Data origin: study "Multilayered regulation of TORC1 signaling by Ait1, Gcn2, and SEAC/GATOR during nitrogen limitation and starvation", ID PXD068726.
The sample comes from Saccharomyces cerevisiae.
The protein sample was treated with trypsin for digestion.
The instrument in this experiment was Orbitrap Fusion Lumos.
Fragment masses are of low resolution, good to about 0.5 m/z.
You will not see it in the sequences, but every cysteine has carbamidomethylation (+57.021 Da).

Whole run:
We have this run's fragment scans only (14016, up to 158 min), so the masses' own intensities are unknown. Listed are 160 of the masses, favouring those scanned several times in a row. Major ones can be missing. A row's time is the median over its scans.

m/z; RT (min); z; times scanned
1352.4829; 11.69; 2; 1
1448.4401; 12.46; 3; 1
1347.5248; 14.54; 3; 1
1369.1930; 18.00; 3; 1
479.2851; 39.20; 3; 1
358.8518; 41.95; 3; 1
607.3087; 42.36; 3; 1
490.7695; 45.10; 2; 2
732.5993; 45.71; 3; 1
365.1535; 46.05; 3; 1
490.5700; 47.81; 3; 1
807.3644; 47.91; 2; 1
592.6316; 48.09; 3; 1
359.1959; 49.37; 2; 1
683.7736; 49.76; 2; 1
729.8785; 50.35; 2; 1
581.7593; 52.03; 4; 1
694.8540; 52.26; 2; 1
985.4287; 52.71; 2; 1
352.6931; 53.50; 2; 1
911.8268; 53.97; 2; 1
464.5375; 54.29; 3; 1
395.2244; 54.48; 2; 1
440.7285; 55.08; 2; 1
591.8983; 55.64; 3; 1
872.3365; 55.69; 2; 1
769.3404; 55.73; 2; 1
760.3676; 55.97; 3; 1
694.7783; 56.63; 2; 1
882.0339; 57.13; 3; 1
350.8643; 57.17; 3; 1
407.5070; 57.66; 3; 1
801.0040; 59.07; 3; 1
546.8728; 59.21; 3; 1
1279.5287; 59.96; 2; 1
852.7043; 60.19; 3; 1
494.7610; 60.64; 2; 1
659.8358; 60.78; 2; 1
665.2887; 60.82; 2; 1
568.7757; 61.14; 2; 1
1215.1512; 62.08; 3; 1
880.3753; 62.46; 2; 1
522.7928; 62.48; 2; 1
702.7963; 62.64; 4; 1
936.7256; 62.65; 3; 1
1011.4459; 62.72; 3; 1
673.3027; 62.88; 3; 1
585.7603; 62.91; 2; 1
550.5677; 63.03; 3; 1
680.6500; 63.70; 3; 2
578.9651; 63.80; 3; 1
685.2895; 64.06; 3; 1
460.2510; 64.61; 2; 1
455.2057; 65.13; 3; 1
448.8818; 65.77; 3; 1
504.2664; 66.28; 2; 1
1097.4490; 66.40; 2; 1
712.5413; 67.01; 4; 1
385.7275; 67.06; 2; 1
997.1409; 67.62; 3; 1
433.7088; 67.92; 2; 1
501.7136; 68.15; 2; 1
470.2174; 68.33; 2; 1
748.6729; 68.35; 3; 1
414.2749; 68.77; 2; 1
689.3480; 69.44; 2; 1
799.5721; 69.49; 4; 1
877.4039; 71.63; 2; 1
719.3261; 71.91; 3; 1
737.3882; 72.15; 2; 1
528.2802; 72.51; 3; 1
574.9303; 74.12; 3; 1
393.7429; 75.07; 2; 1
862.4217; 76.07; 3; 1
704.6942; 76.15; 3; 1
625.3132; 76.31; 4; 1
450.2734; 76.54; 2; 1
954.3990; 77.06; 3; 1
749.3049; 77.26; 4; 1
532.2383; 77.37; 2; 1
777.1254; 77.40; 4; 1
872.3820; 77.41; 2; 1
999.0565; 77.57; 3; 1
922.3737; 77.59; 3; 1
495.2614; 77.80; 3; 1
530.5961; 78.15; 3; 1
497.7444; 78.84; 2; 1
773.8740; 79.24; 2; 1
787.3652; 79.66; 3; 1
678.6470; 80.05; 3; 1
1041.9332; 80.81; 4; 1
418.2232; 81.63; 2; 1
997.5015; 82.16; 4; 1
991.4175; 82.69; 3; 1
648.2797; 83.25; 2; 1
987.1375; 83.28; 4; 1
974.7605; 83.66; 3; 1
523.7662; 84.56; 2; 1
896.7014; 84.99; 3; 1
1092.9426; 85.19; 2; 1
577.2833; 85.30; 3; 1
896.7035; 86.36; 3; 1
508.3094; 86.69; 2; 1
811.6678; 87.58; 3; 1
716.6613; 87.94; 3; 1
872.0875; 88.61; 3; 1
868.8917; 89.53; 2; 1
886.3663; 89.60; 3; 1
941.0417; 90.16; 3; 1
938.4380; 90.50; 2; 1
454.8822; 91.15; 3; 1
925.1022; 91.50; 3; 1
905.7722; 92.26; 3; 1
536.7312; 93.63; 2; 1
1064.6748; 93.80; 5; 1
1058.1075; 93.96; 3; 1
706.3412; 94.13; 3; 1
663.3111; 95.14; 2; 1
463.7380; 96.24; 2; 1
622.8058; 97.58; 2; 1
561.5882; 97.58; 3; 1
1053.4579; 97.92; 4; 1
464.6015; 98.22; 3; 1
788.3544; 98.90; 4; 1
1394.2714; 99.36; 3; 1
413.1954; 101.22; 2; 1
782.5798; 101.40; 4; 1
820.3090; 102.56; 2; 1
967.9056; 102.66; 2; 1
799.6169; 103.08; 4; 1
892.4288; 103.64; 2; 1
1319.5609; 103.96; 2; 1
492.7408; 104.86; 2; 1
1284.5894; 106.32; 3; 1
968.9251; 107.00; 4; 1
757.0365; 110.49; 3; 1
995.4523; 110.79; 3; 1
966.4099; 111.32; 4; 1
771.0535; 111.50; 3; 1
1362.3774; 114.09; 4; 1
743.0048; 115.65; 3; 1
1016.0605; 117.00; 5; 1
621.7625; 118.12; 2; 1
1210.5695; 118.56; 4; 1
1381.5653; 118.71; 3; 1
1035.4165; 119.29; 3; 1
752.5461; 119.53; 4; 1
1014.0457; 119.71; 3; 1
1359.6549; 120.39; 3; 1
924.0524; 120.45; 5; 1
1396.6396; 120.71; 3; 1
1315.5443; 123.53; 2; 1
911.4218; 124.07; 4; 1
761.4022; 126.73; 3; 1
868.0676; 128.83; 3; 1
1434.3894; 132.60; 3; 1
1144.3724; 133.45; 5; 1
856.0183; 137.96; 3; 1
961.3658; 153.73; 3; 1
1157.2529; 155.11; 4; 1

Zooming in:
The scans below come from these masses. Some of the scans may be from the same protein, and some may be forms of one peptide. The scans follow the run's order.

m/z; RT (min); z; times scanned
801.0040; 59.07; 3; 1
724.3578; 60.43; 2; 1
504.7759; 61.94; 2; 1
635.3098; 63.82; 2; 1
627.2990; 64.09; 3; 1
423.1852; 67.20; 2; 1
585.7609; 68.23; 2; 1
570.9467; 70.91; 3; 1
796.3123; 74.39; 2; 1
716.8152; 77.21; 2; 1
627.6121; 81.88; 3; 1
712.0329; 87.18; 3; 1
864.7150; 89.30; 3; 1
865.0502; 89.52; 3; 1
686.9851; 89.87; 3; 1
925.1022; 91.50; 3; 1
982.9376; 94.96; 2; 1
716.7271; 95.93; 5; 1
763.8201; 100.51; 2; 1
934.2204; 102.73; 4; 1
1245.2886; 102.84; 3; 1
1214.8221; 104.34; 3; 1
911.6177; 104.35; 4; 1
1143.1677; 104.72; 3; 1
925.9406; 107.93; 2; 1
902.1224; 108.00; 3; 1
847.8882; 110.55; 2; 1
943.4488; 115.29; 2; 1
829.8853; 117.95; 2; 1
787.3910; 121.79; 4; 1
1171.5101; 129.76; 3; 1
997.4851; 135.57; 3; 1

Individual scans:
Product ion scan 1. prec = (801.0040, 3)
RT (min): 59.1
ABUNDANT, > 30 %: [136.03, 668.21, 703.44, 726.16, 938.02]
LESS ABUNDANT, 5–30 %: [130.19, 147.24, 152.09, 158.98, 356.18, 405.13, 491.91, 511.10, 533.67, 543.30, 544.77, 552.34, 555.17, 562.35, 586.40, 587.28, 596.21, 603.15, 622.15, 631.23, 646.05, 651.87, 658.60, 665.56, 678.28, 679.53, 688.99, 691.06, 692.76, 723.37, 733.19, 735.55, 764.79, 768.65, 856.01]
Peak annotations:
  726.16 y13++
  692.76 b15++
  405.13 y3
  603.15 y10++ or y5-H2O
  147.24 y1
  678.28 a8
  158.98 b2
ID: ASGSSNDSFPSSASTTKS[Phospho]ESEEK with an M+1 precursor
Chance of being right: 20%
Runners-up: ASGSSNDSFPSSAS[Phospho]TTKSESEEK with an M+1 precursor (10%); ASGSSNDSFPSSASTT[Phospho]KSESEEK with an M+1 precursor (10%); ASGSSNDSFPSSAST[Phospho]TKSESEEK with an M+1 precursor (10%)

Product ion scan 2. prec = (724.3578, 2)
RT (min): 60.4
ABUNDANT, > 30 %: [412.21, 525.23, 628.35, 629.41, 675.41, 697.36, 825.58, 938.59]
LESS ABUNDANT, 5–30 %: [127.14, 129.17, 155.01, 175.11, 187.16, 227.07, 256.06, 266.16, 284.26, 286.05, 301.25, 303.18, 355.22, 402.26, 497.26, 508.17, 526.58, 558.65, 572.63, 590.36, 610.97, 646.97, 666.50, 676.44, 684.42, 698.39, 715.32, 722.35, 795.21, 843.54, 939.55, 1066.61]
Peak annotations:
  675.41 parent-H3PO4++
  628.35 y5
  697.36 y6-H3PO4
  825.58 y7-H3PO4
  525.23 b5
  412.21 b4
  629.41 y5 isotope
  938.59 y8-H3PO4
  284.26 b3
  155.01 b2
  698.39 y6-H3PO4 isotope
  402.26 y3
  497.26 a5
  795.21 y6
  175.11 y1
  715.32 parent-H2O++
  939.55 y8-H3PO4 isotope
  1066.61 y9-H3PO4
  266.16 b3-H2O
  646.97 y11-H3PO4++
  508.17 b5-NH3
  127.14 a2
  303.18 y2
  286.05 y2-NH3
  256.06 a3
  722.35 b7-H3PO4
ID: GPEQLKS[Phospho]PEVQR
Chance of being right: 99%

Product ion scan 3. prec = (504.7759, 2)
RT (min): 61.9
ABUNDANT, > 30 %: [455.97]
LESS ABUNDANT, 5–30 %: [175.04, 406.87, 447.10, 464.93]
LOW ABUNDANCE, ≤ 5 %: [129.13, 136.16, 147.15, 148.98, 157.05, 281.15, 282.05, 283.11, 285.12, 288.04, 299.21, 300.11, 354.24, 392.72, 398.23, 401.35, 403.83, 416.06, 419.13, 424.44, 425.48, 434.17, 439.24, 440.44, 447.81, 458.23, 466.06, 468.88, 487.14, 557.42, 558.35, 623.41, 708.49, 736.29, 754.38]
Peak annotations:
  455.97 parent-H3PO4++
  175.04 y1
  557.42 y5
  354.24 b3-H3PO4
  401.35 y3
  623.41 b6-H3PO4
  129.13 a1
  434.17 b3-H2O
  458.23 y4
  754.38 y7-H3PO4
  285.12 b2
ID: RQS[Phospho]VGLIR
Chance of being right: 99%

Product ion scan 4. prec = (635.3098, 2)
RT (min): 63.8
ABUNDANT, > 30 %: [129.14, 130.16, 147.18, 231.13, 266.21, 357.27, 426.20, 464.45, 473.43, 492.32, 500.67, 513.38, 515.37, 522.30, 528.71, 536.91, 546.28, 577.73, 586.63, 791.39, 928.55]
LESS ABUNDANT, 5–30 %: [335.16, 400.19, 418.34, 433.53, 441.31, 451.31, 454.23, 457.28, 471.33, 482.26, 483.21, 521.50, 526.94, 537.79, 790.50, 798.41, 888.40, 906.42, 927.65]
Peak annotations:
  513.38 b9-H3PO4++
  586.63 parent-H3PO4++
  266.21 b2
  129.14 y1-H2O
  147.18 y1
  357.27 y3
  546.28 b4
  426.20 y4-H3PO4
  522.30 y9-H3PO4++
  906.42 y8-H3PO4
  335.16 b3-H3PO4
ID: KHS[Phospho]LVTS[Phospho]PLK
Chance of being right: 90%
Runners-up: KHS[Phospho]LVT[Phospho]SPLK (10%)

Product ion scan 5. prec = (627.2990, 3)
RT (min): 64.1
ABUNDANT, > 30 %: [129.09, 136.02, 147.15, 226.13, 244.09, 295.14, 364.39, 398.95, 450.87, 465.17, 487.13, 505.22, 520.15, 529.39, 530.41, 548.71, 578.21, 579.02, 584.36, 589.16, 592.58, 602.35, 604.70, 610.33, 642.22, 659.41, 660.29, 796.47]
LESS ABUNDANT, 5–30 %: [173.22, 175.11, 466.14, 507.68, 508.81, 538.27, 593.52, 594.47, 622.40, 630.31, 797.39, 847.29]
Peak annotations:
  659.41 y6
  796.47 y7
  592.58 y11++
  642.22 y12++
  660.29 y6 isotope
  548.71 y10++
  505.22 y9++
  602.35 y5
  797.39 y7 isotope
  175.11 y1
ID: QNS[Phospho]STVSSNVHGNTIVR
Chance of being right: 50%
Runners-up: QNSS[Phospho]TVSSNVHGNTIVR (40%); QNSST[Phospho]VSSNVHGNTIVR (10%)

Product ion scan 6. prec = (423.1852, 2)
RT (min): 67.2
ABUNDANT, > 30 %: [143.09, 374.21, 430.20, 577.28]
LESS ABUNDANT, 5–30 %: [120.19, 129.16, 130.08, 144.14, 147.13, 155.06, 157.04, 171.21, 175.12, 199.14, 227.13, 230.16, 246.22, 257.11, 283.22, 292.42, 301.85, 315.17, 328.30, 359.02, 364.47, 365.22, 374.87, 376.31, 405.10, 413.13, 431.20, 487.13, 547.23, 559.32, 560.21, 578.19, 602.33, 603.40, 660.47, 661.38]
Peak annotations:
  577.28 y5-H3PO4
  143.09 a2
  374.21 parent-H3PO4++
  430.20 y4-H3PO4
  578.19 y5-H3PO4 isotope
  157.04 y1-H2O
  175.12 y1
  315.17 y3-H3PO4
  246.22 y2
  171.21 b2
  413.13 y3
  120.19 imm. F
  431.20 y4-H3PO4 isotope
ID: AVFDS[Phospho]AR
Chance of being right: 85%

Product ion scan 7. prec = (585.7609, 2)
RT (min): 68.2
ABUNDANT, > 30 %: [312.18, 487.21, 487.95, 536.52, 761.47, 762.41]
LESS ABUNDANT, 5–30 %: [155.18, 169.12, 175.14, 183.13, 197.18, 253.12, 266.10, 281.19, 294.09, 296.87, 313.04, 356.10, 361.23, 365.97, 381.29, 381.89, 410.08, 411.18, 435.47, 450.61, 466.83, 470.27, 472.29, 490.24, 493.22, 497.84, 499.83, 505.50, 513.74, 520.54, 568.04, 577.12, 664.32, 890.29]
Peak annotations:
  761.47 y7
  536.52 parent-H3PO4++
  762.41 y7 isotope
  312.18 b3-H3PO4
  381.29 y7++
  183.13 b2-H3PO4
  490.24 y4
  664.32 y6
  175.14 y1
  361.23 y3
  281.19 b2
  253.12 a2
  410.08 b3
  472.29 y4-H2O
  890.29 y8
ID: S[Phospho]LEPSSESVR
Chance of being right: 99%

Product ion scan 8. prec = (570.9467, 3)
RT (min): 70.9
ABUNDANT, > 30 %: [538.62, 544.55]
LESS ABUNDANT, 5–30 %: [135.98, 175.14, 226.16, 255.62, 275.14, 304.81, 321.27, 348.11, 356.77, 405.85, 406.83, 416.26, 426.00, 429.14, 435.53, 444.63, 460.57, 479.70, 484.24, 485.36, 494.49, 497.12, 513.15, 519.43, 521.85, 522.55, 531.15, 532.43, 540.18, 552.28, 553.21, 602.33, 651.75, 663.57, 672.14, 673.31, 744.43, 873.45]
Peak annotations:
  538.62 parent-H3PO4+++
  255.62 b4-H3PO4++
  321.27 b5-H3PO4++
  435.53 b7-H3PO4++
  873.45 y8
  484.24 b7++
  602.33 y5
  304.81 b4++
  673.31 y6
  744.43 y7
  531.15 y4
  175.14 y1
  552.28 y10++
  663.57 b12-H3PO4++
ID: RRQS[Phospho]MVEAAAENLR
Chance of being right: 98%

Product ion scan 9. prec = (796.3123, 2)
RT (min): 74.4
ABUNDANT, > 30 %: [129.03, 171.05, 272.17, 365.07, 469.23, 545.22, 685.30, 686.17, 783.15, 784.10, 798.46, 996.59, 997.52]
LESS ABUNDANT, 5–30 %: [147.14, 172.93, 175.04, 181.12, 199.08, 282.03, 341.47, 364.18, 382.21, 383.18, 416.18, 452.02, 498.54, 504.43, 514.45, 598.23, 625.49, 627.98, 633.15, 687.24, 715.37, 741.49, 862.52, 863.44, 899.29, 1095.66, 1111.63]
Peak annotations:
  272.17 y2
  685.30 y6-H3PO4
  996.59 y9-H3PO4
  783.15 y6
  798.46 y7-H3PO4 or b8-H3PO4
  686.17 y6-H3PO4 isotope
  365.07 b3-H2O
  469.23 y4-H3PO4
  175.04 y1
  383.18 b3
  899.29 y8-H3PO4
  1111.63 y10-H3PO4
  598.23 b6-H3PO4 or y5-H3PO4
  199.08 b2-NH3
ID: QSS[Phospho]DPTISEQS[Phospho]PR
Chance of being right: 85%
Runners-up: QS[Phospho]SDPTISEQS[Phospho]PR (10%)

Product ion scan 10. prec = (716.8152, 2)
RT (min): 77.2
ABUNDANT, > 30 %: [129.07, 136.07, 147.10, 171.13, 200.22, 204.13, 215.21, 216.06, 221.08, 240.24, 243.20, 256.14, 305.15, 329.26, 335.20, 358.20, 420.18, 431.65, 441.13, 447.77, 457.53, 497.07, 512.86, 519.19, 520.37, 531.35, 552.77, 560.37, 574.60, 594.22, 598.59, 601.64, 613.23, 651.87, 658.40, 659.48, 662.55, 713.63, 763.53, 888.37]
Peak annotations:
  129.07 y1-H2O
  335.20 b3 or y6++
  204.13 y2
  147.10 y1
  221.08 b2
  658.40 y7-H3PO4
ID: YGNLNDSAS[Phospho]NIGK
Chance of being right: 60%
Runners-up: YGNLNDS[Phospho]ASNIGK (40%)

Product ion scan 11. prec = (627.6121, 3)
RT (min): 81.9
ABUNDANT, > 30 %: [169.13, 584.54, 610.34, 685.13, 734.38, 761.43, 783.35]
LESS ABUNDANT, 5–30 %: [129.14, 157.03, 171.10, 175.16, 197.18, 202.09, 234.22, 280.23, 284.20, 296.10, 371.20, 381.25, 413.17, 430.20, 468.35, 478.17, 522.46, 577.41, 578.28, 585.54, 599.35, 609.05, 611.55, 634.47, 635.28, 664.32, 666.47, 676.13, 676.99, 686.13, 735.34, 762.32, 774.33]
Peak annotations:
  761.43 y7
  381.25 y7++
  664.32 y6
  762.32 y7 isotope
  202.09 b2
  577.41 y5
  175.16 y1
ID: SNIS[Phospho]TKS[Phospho]LEPSSESVR
Chance of being right: 45%
Runners-up: SNIST[Phospho]KS[Phospho]LEPSSESVR (25%); SNIS[Phospho]T[Phospho]KSLEPSSESVR (15%)

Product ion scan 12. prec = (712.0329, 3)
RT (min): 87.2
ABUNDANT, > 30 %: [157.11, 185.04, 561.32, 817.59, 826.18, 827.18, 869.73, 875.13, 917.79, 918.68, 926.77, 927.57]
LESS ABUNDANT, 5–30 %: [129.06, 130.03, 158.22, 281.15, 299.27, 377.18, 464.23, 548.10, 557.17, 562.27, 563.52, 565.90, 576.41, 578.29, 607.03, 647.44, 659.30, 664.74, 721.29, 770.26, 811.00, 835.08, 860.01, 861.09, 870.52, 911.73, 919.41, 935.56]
Peak annotations:
  561.32 y5
  157.11 a2 or y1-H2O
  926.77 y18-H3PO4++
  918.68 y17++ or y9
  185.04 b2
  869.73 y17-H3PO4++
  562.27 y5 isotope
  281.15 b3-H2O or y5++
  299.27 b3
  835.08 y16++
  578.29 b6-H3PO4
  659.30 b6-NH3
  464.23 y4
  557.17 y16+++ or b10-NH3++
ID: AINS[Phospho]PIIRPSSSNGVPTTSR
Chance of being right: 35%
Runners-up: AINSPIIRPSSS[Phospho]NGVPTTSR (25%); AINSPIIRPSS[Phospho]SNGVPTTSR (20%); AINSPIIRPS[Phospho]SSNGVPTTSR (15%)

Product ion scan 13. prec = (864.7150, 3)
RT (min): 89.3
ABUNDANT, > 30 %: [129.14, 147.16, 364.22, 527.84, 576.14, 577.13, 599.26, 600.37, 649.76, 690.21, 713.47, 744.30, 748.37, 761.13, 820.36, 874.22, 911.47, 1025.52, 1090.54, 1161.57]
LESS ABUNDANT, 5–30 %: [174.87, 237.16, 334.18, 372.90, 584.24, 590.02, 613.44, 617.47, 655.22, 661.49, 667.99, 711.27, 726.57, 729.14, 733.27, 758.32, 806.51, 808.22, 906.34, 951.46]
Peak annotations:
  576.14 y5
  364.22 y3
  874.22 b16-H3PO4++
  748.37 y7
  649.76 y12++
  129.14 y1-H2O
  577.13 y5 isotope
  1090.54 y10
  147.16 y1
  1161.57 y11
  911.47 b8-H3PO4
  584.24 b5-H3PO4
  711.27 b20-H3PO4+++
  334.18 b3-H3PO4
ID: T[Phospho]YSLHEPTDAVHANIDTAPDGCK
Chance of being right: 75%
Runners-up: TYS[Phospho]LHEPTDAVHANIDTAPDGCK (20%)

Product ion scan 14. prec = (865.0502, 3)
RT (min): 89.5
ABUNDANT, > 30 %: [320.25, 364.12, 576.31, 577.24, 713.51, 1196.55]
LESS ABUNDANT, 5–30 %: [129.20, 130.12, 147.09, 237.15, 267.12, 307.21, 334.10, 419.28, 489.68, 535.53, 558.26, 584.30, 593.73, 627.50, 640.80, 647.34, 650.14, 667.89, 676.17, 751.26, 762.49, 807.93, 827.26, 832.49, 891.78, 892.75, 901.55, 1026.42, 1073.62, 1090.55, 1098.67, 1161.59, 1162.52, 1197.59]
Peak annotations:
  576.31 y5
  364.12 y3
  1196.55 b11-H3PO4
  713.51 b6-H3PO4
  577.24 y5 isotope
  334.10 b3-H3PO4
  832.49 parent-H3PO4+++
  147.09 y1
  130.12 y1-NH3
  891.78 y17++
  1161.59 y11
  1197.59 b11-H3PO4 isotope
  650.14 y12++
  129.20 y1-H2O
  584.30 b5-H3PO4
  1090.55 y10
  647.34 y6
  558.26 y5-H2O
  1026.42 b9-H3PO4
  307.21 y2
ID: T[Phospho]YSLHEPTDAVHANIDTAPDGCK with an M+1 precursor
Chance of being right: 70%
Runners-up: TYS[Phospho]LHEPTDAVHANIDTAPDGCK with an M+1 precursor (25%)

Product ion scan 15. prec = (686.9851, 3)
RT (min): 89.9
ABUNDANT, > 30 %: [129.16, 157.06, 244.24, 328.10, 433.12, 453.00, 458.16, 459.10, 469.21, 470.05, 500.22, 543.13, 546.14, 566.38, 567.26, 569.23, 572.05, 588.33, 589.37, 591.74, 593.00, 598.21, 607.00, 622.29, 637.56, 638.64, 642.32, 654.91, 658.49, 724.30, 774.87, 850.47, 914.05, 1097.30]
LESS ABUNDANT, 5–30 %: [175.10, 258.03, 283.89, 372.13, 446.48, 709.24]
Peak annotations:
  566.38 y5
  469.21 y4
  637.56 y6 or y11++
  129.16 y1-H2O
  654.91 b12++
  470.05 y4 isotope
  546.14 b6
  598.21 b11++
  283.89 y5++
  372.13 y3
  175.10 b2
  258.03 b3-H2O or y2-NH3
ID: SSTAAKS[Phospho]AES[Phospho]DILAPPPQK with an M+1 precursor
Chance of being right: 60%
Runners-up: S[Phospho]ST[Phospho]AAKSAESDILAPPPQK with an M+1 precursor (10%); SS[Phospho]T[Phospho]AAKSAESDILAPPPQK with an M+1 precursor (5%); SST[Phospho]AAKSAES[Phospho]DILAPPPQK with an M+1 precursor (5%)

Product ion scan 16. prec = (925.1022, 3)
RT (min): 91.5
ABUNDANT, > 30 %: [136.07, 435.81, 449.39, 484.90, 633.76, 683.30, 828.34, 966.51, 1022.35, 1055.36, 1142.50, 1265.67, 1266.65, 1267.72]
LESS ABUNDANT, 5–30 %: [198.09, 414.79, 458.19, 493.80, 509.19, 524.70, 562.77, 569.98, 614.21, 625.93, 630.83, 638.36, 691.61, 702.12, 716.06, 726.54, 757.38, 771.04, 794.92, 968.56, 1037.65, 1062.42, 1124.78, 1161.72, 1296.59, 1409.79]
Peak annotations:
  1265.67 y11
  136.07 imm. Y
  1266.65 y11 isotope
  828.34 b7
  1142.50 b11-H2O
  633.76 y11++
  683.30 b6-NH3
  1055.36 b10-H2O
  1062.42 b11-H3PO4
  458.19 b8++
  1296.59 b13-H3PO4
  493.80 b9++
  414.79 b7++
  771.04 y21+++
  509.19 y4
  1409.79 b14-H3PO4
  638.36 y5
ID: RASFS[Phospho]AQSASSYALPDQSSLEQHPK with an M+1 precursor
Chance of being right: 45%
Runners-up: RAS[Phospho]FSAQSASSYALPDQSSLEQHPK with an M+1 precursor (40%)

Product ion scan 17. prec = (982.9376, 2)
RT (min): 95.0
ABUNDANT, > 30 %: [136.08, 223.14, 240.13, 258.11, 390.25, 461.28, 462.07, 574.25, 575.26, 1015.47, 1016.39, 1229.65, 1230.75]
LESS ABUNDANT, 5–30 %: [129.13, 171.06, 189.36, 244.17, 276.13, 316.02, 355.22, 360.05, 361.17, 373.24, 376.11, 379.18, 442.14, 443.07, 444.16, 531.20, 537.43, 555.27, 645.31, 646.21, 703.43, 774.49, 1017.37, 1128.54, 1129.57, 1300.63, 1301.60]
Peak annotations:
  1015.47 y10-H3PO4
  461.28 y4
  258.11 b3-H2O
  390.25 y3
  574.25 y5
  136.08 imm. Y
  1016.39 y10-H3PO4 isotope
  1229.65 y12-H3PO4
  1230.75 y12-H3PO4 isotope
  1128.54 y11-H3PO4
  171.06 b2-H2O
  276.13 b3 or y2
  645.31 y6
  774.49 y7
  1129.57 y11-H3PO4 isotope
  444.16 y4-NH3
  373.24 y3-NH3
  129.13 y1-H2O
  1300.63 y13-H3PO4
ID: STSYGAATIGS[Phospho]DEALANEK
Chance of being right: 90%
Runners-up: STSYGAAT[Phospho]IGSDEALANEK (10%)

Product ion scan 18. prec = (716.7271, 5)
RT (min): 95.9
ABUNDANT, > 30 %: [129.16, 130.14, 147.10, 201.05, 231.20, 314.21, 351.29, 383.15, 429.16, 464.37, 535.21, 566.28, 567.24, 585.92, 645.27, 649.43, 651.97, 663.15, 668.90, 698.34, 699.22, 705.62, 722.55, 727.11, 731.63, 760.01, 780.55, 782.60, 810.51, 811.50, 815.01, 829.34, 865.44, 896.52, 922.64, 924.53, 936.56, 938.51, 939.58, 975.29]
Peak annotations:
  810.51 y7
  129.16 y1-H2O
  147.10 y1
  429.16 b4-H3PO4
  938.51 y8
  535.21 y5
  351.29 y3
  663.15 y6
  939.58 y8 isotope
  464.37 y4
ID: ES[Phospho]DDLDDVSLNHDERRPSSGEAHQFQALGFK
Chance of being right: 60%
Runners-up: ESDDLDDVS[Phospho]LNHDERRPSSGEAHQFQALGFK (15%); ESDDLDDVSLNHDERRPSS[Phospho]GEAHQFQALGFK (5%); ESDDLDDVSLNHDERRPS[Phospho]SGEAHQFQALGFK (5%)

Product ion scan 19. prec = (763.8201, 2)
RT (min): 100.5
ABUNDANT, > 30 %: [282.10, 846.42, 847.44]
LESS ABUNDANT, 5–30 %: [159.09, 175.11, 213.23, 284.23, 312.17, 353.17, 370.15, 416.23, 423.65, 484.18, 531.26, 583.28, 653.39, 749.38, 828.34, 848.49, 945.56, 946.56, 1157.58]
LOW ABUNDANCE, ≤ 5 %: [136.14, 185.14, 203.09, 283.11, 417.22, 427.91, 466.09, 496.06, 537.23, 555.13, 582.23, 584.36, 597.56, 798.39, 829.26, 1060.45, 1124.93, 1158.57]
Peak annotations:
  846.42 y7
  847.44 y7 isotope
  945.56 y8
  583.28 b6-H3PO4
  175.11 y1 or a2
  423.65 y7++
  416.23 y3
  749.38 y6
  484.18 b5-H3PO4
  370.15 b3
  946.56 y8 isotope
  531.26 y4
  1157.58 y10
  828.34 y7-H2O
  203.09 b2
  1158.57 y10 isotope
  417.22 y3 isotope
  584.36 b6-H3PO4 isotope
  1060.45 y9
  582.23 b5
  185.14 b2-H2O
ID: SDS[Phospho]PDVPSMDQIR
Chance of being right: 80%
Runners-up: S[Phospho]DSPDVPSMDQIR (15%)

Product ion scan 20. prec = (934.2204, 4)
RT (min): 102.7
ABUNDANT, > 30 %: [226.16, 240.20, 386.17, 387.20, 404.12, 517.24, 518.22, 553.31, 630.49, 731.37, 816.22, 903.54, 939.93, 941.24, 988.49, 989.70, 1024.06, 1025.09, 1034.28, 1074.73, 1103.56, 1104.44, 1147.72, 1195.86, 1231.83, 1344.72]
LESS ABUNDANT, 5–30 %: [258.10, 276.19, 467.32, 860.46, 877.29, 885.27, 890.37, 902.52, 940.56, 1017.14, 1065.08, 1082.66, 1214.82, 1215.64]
Peak annotations:
  1103.56 y9
  630.49 y5
  939.93 b18-H3PO4++ or b17++
  517.24 y4
  1344.72 y11
  988.49 y8
  404.12 y3
  731.37 y6
  816.22 b8
  1034.28 b20-H3PO4++
  1104.44 y9 isotope
  903.54 b9
  1195.86 b22++
  1231.83 y10
  885.27 b9-H2O
  890.37 b17-H3PO4++
  1082.66 b21-H3PO4++ or y19-H2O++
  276.19 y2
  1017.14 y27-H3PO4+++
  258.10 y2-H2O
ID: SGSVEQEVSKS[Phospho]PTRVPEVSTPQLQDEQTLIQEK
Chance of being right: 45%
Runners-up: SGS[Phospho]VEQEVSKSPTRVPEVSTPQLQDEQTLIQEK (15%); SGSVEQEVS[Phospho]KSPTRVPEVSTPQLQDEQTLIQEK (10%); S[Phospho]GSVEQEVSKSPTRVPEVSTPQLQDEQTLIQEK (10%)

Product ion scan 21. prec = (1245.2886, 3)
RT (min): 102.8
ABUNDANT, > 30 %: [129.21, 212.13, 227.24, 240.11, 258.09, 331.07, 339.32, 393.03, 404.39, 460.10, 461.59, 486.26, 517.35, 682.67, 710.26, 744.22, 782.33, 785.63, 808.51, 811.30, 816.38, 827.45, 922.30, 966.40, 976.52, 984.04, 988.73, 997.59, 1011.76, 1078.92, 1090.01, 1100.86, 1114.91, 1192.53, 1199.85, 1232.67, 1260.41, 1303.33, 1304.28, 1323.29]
Peak annotations:
  517.35 y4
  129.21 y1-H2O
  816.38 b8
  404.39 y3
  460.10 b5
  331.07 b4
  988.73 y8
  785.63 y13++
ID: SGSVEQEVSKS[Phospho]PTRVPEVSTPQLQDEQTLIQEK
Chance of being right: 50%
Runners-up: SGSVEQEVSKSPTRVPEVST[Phospho]PQLQDEQTLIQEK (20%); SGSVEQEVSKSPTRVPEVS[Phospho]TPQLQDEQTLIQEK (10%)

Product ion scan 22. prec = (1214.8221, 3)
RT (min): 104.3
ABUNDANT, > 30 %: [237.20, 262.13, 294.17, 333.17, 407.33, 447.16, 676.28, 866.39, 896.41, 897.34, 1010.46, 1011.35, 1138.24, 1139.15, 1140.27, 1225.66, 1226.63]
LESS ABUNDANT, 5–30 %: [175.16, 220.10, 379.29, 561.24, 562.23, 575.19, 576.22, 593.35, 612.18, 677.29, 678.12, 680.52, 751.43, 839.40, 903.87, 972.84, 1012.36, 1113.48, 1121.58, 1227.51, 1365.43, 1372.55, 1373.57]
Peak annotations:
  1010.46 y9
  447.16 y4
  676.28 y6
  1225.66 y11
  237.20 b2
  896.41 y8
  262.13 y2
  294.17 b3
  866.39 b9
  897.34 y8 isotope
  407.33 b4
  1011.35 y9 isotope
  333.17 y3
  1226.63 y11 isotope
  175.16 y1
  680.52 b7
  593.35 b6
  379.29 a4
  220.10 b2-NH3
  677.29 y6 isotope
  839.40 y7
  1365.43 b25-H2O++ or b25-NH3++
  751.43 b8
  562.23 y5
  1372.55 y12
ID: VHGISVSADFDS[Phospho]DNEDNEDGSFSQNGYNDNASR
Chance of being right: 65%
Runners-up: VHGISVSADFDSDNEDNEDGS[Phospho]FSQNGYNDNASR (35%)

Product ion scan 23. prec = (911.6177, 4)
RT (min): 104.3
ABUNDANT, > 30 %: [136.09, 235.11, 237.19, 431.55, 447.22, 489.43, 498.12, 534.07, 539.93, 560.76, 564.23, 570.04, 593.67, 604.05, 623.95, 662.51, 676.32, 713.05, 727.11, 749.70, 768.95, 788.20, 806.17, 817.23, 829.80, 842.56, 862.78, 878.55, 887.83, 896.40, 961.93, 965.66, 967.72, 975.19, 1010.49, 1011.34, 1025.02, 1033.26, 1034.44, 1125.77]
Peak annotations:
  1010.49 y9
  447.22 y4
  896.40 y8
  676.32 y6
  136.09 imm. Y
  1011.34 y9 isotope
  237.19 b2
ID: VHGISVSADFDSDNEDNEDGSFS[Phospho]QNGYNDNASR with an M+1 precursor
Chance of being right: 25%
Runners-up: VHGIS[Phospho]VSADFDSDNEDNEDGSFSQNGYNDNASR with an M+1 precursor (20%); VHGISVS[Phospho]ADFDSDNEDNEDGSFSQNGYNDNASR with an M+1 precursor (15%); VHGISVSADFDSDNEDNEDGS[Phospho]FSQNGYNDNASR with an M+1 precursor (15%)

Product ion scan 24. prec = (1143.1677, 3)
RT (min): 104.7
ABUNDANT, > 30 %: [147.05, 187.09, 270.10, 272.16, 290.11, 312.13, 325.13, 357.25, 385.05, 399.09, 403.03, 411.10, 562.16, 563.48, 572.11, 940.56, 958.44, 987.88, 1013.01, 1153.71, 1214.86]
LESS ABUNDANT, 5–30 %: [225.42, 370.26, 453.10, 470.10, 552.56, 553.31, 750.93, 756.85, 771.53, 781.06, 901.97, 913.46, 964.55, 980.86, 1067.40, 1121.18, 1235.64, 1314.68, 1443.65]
Peak annotations:
  290.11 b2
  562.16 y5
  403.03 b3
  1214.86 y23++
  147.05 y1
  385.05 b3-H2O
  553.31 y15+++
  1314.68 y12
  1235.64 b23++
  1067.40 y30-H3PO4+++
  1443.65 y13
ID: ECIVSS[Phospho]DQPGDEATAETIETANAEEHSNTLK with an M+1 precursor
Chance of being right: 40%
Runners-up: ECIVS[Phospho]SDQPGDEATAETIETANAEEHSNTLK with an M+1 precursor (30%); ECIVSSDQPGDEATAET[Phospho]IETANAEEHSNTLK with an M+1 precursor (10%); ECIVSSDQPGDEAT[Phospho]AETIETANAEEHSNTLK with an M+1 precursor (5%)

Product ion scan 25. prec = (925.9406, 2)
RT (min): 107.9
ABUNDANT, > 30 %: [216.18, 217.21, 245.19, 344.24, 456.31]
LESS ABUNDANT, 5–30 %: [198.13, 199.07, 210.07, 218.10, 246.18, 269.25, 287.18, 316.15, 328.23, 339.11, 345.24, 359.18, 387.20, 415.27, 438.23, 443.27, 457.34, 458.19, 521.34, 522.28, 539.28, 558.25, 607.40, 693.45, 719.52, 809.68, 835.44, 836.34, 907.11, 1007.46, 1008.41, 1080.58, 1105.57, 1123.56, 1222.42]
Peak annotations:
  456.31 y4
  216.18 b2
  245.19 y2-NH3
  539.28 y5-H3PO4
  835.44 y7
  457.34 y4 isotope
  198.13 b2-H2O
  438.23 y4-H2O
  836.34 y7 isotope
  359.18 y3
  1007.46 y9
  269.25 b3-H2O
  1105.57 y10-NH3
  1123.56 y11-H3PO4
  809.68 y15-H2O++
  287.18 b3
ID: NTAPFVVDTAPTT[Phospho]PPDK
Chance of being right: 85%
Runners-up: NTAPFVVDTAPT[Phospho]TPPDK (10%)

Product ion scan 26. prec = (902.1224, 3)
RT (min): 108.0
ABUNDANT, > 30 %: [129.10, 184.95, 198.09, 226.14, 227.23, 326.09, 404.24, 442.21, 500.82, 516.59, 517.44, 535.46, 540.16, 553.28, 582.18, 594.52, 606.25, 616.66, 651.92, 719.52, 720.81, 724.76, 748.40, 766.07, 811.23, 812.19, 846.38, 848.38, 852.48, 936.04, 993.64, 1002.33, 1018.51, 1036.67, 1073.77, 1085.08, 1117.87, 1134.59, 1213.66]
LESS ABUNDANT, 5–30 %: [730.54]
Peak annotations:
  129.10 y1-H2O
  616.66 b11++ or y10++
  517.44 y4
  1134.59 b10
  404.24 y3
  846.38 y22+++
  1036.67 b10-H3PO4
  993.64 y17++
ID: S[Phospho]PTRVPEVSTPQLQDEQTLIQEK with an M+1 precursor
Chance of being right: 60%
Runners-up: SPT[Phospho]RVPEVSTPQLQDEQTLIQEK with an M+1 precursor (10%); SPTRVPEVS[Phospho]TPQLQDEQTLIQEK with an M+1 precursor (10%); SPTRVPEVST[Phospho]PQLQDEQTLIQEK with an M+1 precursor (10%)

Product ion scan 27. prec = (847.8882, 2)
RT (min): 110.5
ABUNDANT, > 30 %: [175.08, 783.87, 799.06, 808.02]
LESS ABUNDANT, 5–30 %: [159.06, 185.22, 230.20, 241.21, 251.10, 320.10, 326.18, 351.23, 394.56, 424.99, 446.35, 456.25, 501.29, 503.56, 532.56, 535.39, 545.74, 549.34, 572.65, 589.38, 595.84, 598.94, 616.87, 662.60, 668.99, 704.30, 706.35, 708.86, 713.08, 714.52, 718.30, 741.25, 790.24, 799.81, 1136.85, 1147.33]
Peak annotations:
  799.06 parent-H3PO4++
  175.08 y1
  549.34 y4
  241.21 b2-NH3
  456.25 b4-H3PO4
  230.20 a2
ID: RTES[Phospho]GSSFVDLFNR
Chance of being right: 25%
Runners-up: RTESGSS[Phospho]FVDLFNR (15%); RTESGS[Phospho]SFVDLFNR (10%); RT[Phospho]ESGSSFVDLFNR (10%)

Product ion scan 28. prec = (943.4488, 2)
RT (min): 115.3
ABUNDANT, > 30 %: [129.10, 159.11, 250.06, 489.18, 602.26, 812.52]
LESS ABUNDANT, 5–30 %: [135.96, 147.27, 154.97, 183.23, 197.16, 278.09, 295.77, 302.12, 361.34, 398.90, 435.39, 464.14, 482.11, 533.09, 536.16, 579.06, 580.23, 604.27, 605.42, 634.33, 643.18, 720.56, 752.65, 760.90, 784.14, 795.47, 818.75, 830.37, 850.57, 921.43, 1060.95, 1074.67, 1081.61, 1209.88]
Peak annotations:
  250.06 a2
  159.11 imm. W
  812.52 y7
  129.10 y1-H2O
  602.26 y5
  489.18 y4
  135.96 imm. Y
  361.34 y3
  278.09 b2
  464.14 b3
  147.27 y1
  579.06 b4
  795.47 y7-NH3
ID: NYWDVNDS[Phospho]PIIKVDK
Chance of being right: 99%

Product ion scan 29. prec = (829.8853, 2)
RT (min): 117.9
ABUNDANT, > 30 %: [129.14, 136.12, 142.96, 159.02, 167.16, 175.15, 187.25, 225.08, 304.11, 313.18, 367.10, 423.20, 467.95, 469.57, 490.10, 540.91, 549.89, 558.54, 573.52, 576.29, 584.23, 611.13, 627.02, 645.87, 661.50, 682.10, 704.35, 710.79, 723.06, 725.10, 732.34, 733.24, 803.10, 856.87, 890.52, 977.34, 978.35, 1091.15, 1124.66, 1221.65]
Peak annotations:
  803.10 y7
  890.52 y8
  175.15 y1
  1221.65 y11
  977.34 y9
  490.10 y4
  732.34 y6
  142.96 a2
  304.11 y2
  1124.66 y10
ID: VAVS[Phospho]PFSSALEGEER with an M+1 precursor
Chance of being right: 99%

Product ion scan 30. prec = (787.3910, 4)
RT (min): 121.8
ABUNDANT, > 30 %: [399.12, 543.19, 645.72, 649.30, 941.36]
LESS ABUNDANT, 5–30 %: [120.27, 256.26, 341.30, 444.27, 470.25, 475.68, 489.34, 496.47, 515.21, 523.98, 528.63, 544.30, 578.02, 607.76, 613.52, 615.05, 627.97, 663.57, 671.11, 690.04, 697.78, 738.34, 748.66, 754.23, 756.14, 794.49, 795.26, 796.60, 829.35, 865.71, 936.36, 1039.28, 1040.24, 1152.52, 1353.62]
Peak annotations:
  543.19 b5-H3PO4
  941.36 b18++ or b9-H3PO4
  936.36 y9
  794.49 y7
  544.30 b5-H3PO4 isotope
  1152.52 y11 or b10
  1039.28 b9
  738.34 b6
  120.27 imm. F
  444.27 b4-H3PO4
ID: RAFS[Phospho]VPADDLSGQVASLSLDTAAPQDHGLK
Chance of being right: 80%

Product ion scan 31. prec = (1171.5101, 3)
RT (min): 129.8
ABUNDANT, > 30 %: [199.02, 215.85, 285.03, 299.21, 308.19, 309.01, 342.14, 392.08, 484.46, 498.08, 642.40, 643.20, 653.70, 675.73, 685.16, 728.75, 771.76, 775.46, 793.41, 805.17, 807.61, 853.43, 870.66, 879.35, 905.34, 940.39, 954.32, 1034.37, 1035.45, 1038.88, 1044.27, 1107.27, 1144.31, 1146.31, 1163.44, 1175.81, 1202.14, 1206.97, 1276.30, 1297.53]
Peak annotations:
  805.17 y5
  642.40 y4
  1175.81 b22++
  940.39 b18++
  199.02 b2-H3PO4
ID: ES[Phospho]ITSPTIGINQGDVTEGNNNQEEVYCFCR with an M+1 precursor
Chance of being right: 25%
Runners-up: ESITS[Phospho]PTIGINQGDVTEGNNNQEEVYCFCR with an M+1 precursor (20%); ESITSPTIGINQGDVT[Phospho]EGNNNQEEVYCFCR with an M+1 precursor (5%)

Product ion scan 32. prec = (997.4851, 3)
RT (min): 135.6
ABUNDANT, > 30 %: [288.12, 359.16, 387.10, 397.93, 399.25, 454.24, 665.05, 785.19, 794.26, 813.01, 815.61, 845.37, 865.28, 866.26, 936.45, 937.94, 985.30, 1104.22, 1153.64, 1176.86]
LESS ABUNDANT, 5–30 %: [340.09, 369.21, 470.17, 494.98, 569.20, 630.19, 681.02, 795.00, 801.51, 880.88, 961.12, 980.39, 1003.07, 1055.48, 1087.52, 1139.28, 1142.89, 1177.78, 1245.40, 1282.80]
Peak annotations:
  794.26 y7
  387.10 b4-H2O
  865.28 y8
  454.24 y4
  936.45 y9
  785.19 b8-H2O
  985.30 b10-H2O or y19-H2O++
  1142.89 y22-H2O++
  569.20 y5
  1245.40 y24++
ID: AFSVPADDLSGQVASLS[Phospho]LDTAAPQDHGLK
Chance of being right: 25%
Runners-up: AFSVPADDLSGQVAS[Phospho]LSLDTAAPQDHGLK (25%); AFS[Phospho]VPADDLSGQVASLSLDTAAPQDHGLK (20%); AFSVPADDLS[Phospho]GQVASLSLDTAAPQDHGLK (10%)

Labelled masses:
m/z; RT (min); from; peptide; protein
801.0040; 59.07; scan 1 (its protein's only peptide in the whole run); ASGSSNDSFPSSASTTKS[Phospho]ESEEK with an M+1 precursor (only a guess); UPC2, if the peptide is right (rests on one peptide)
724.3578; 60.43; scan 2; GPEQLKS[Phospho]PEVQR; SPA2
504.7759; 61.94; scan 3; RQS[Phospho]VGLIR; YCR023C
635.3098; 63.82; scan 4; KHS[Phospho]LVTS[Phospho]PLK (site uncertain); BOI1
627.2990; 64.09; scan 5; QNS[Phospho]STVSSNVHGNTIVR (site uncertain); RSC30
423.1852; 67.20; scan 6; AVFDS[Phospho]AR; BOI1
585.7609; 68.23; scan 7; S[Phospho]LEPSSESVR; BOI1
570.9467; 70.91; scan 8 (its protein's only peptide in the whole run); RRQS[Phospho]MVEAAAENLR; IFH1 (rests on one peptide)
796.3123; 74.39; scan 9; QSS[Phospho]DPTISEQS[Phospho]PR (site uncertain); AKL1
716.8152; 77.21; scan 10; YGNLNDSAS[Phospho]NIGK (site uncertain); BOI1
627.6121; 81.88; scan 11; SNIS[Phospho]TKS[Phospho]LEPSSESVR (only a guess); BOI1, if the peptide is right
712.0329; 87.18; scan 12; AINS[Phospho]PIIRPSSSNGVPTTSR (site uncertain); SPA2
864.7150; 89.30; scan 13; T[Phospho]YSLHEPTDAVHANIDTAPDGCK (site uncertain); YCR023C
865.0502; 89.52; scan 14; T[Phospho]YSLHEPTDAVHANIDTAPDGCK with an M+1 precursor (site uncertain); YCR023C
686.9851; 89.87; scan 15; SSTAAKS[Phospho]AES[Phospho]DILAPPPQK with an M+1 precursor (uncertain); GRH1, if the peptide is right
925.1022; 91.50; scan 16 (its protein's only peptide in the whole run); RASFS[Phospho]AQSASSYALPDQSSLEQHPK with an M+1 precursor (site uncertain); ADR1 (rests on one peptide)
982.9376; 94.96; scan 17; STSYGAATIGS[Phospho]DEALANEK (site uncertain); AKL1
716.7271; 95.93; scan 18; ES[Phospho]DDLDDVSLNHDERRPSSGEAHQFQALGFK (site uncertain); GRH1
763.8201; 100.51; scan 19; SDS[Phospho]PDVPSMDQIR (site uncertain); RSC30
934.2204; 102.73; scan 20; SGSVEQEVSKS[Phospho]PTRVPEVSTPQLQDEQTLIQEK (only a guess); BOI1, if the peptide is right
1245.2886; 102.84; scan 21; SGSVEQEVSKS[Phospho]PTRVPEVSTPQLQDEQTLIQEK (only a guess); BOI1, if the peptide is right
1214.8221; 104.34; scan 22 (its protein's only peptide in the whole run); VHGISVSADFDS[Phospho]DNEDNEDGSFSQNGYNDNASR (site uncertain); ENT3 (rests on one peptide)
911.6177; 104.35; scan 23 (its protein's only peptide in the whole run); VHGISVSADFDSDNEDNEDGSFS[Phospho]QNGYNDNASR with an M+1 precursor (only a guess); ENT3, if the peptide is right (rests on one peptide)
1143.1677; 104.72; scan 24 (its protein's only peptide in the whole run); ECIVSS[Phospho]DQPGDEATAETIETANAEEHSNTLK with an M+1 precursor (site uncertain); PUS4 (rests on one peptide)
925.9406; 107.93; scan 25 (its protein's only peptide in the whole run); NTAPFVVDTAPTT[Phospho]PPDK (site uncertain); AIR2 (rests on one peptide)
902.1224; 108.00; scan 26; S[Phospho]PTRVPEVSTPQLQDEQTLIQEK with an M+1 precursor (site uncertain); BOI1
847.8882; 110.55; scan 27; RTES[Phospho]GSSFVDLFNR (only a guess); BOI1, if the peptide is right
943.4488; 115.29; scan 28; NYWDVNDS[Phospho]PIIKVDK; SPA2
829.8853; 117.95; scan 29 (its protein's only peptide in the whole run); VAVS[Phospho]PFSSALEGEER with an M+1 precursor; GPB2 (rests on one peptide)
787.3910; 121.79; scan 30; RAFS[Phospho]VPADDLSGQVASLSLDTAAPQDHGLK (uncertain); UBP7, if the peptide is right
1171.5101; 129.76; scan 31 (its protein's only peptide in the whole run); ES[Phospho]ITSPTIGINQGDVTEGNNNQEEVYCFCR with an M+1 precursor (only a guess); YNG1, if the peptide is right (rests on one peptide)
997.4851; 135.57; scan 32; AFSVPADDLSGQVASLS[Phospho]LDTAAPQDHGLK (site uncertain); UBP7

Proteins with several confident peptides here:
- Scans 2, 12 and 28: 3 peptides of Protein SPA2 (SPA2, P23201). These scans cover residues 247-261, 268-279 and 596-615 of its 1466 residues.
- Scans 3, 13 and 14: 2 peptides of Major facilitator superfamily domain-containing protein YCR023C (YCR023C, P25351). These scans cover residues 311-341 of its 611 residues.
- Scans 4, 6, 7, 10 and 26: 5 peptides of BEM1-interacting protein 1 (BOI1, P38041). These scans cover residues 98-110, 149-171, 209-218, 560-566 and 642-651 of its 980 residues. Scans 11, 20, 21 and 27 may belong here too.
- Scans 5 and 19: 2 peptides of Chromatin structure-remodeling complex protein RSC30 (RSC30, P38781). These scans cover residues 133-162 of its 883 residues.
- Scans 9 and 17: 2 peptides of Serine/threonine-protein kinase AKL1 (AKL1, P38080). These scans cover residues 494-506 and 531-549 of its 1108 residues.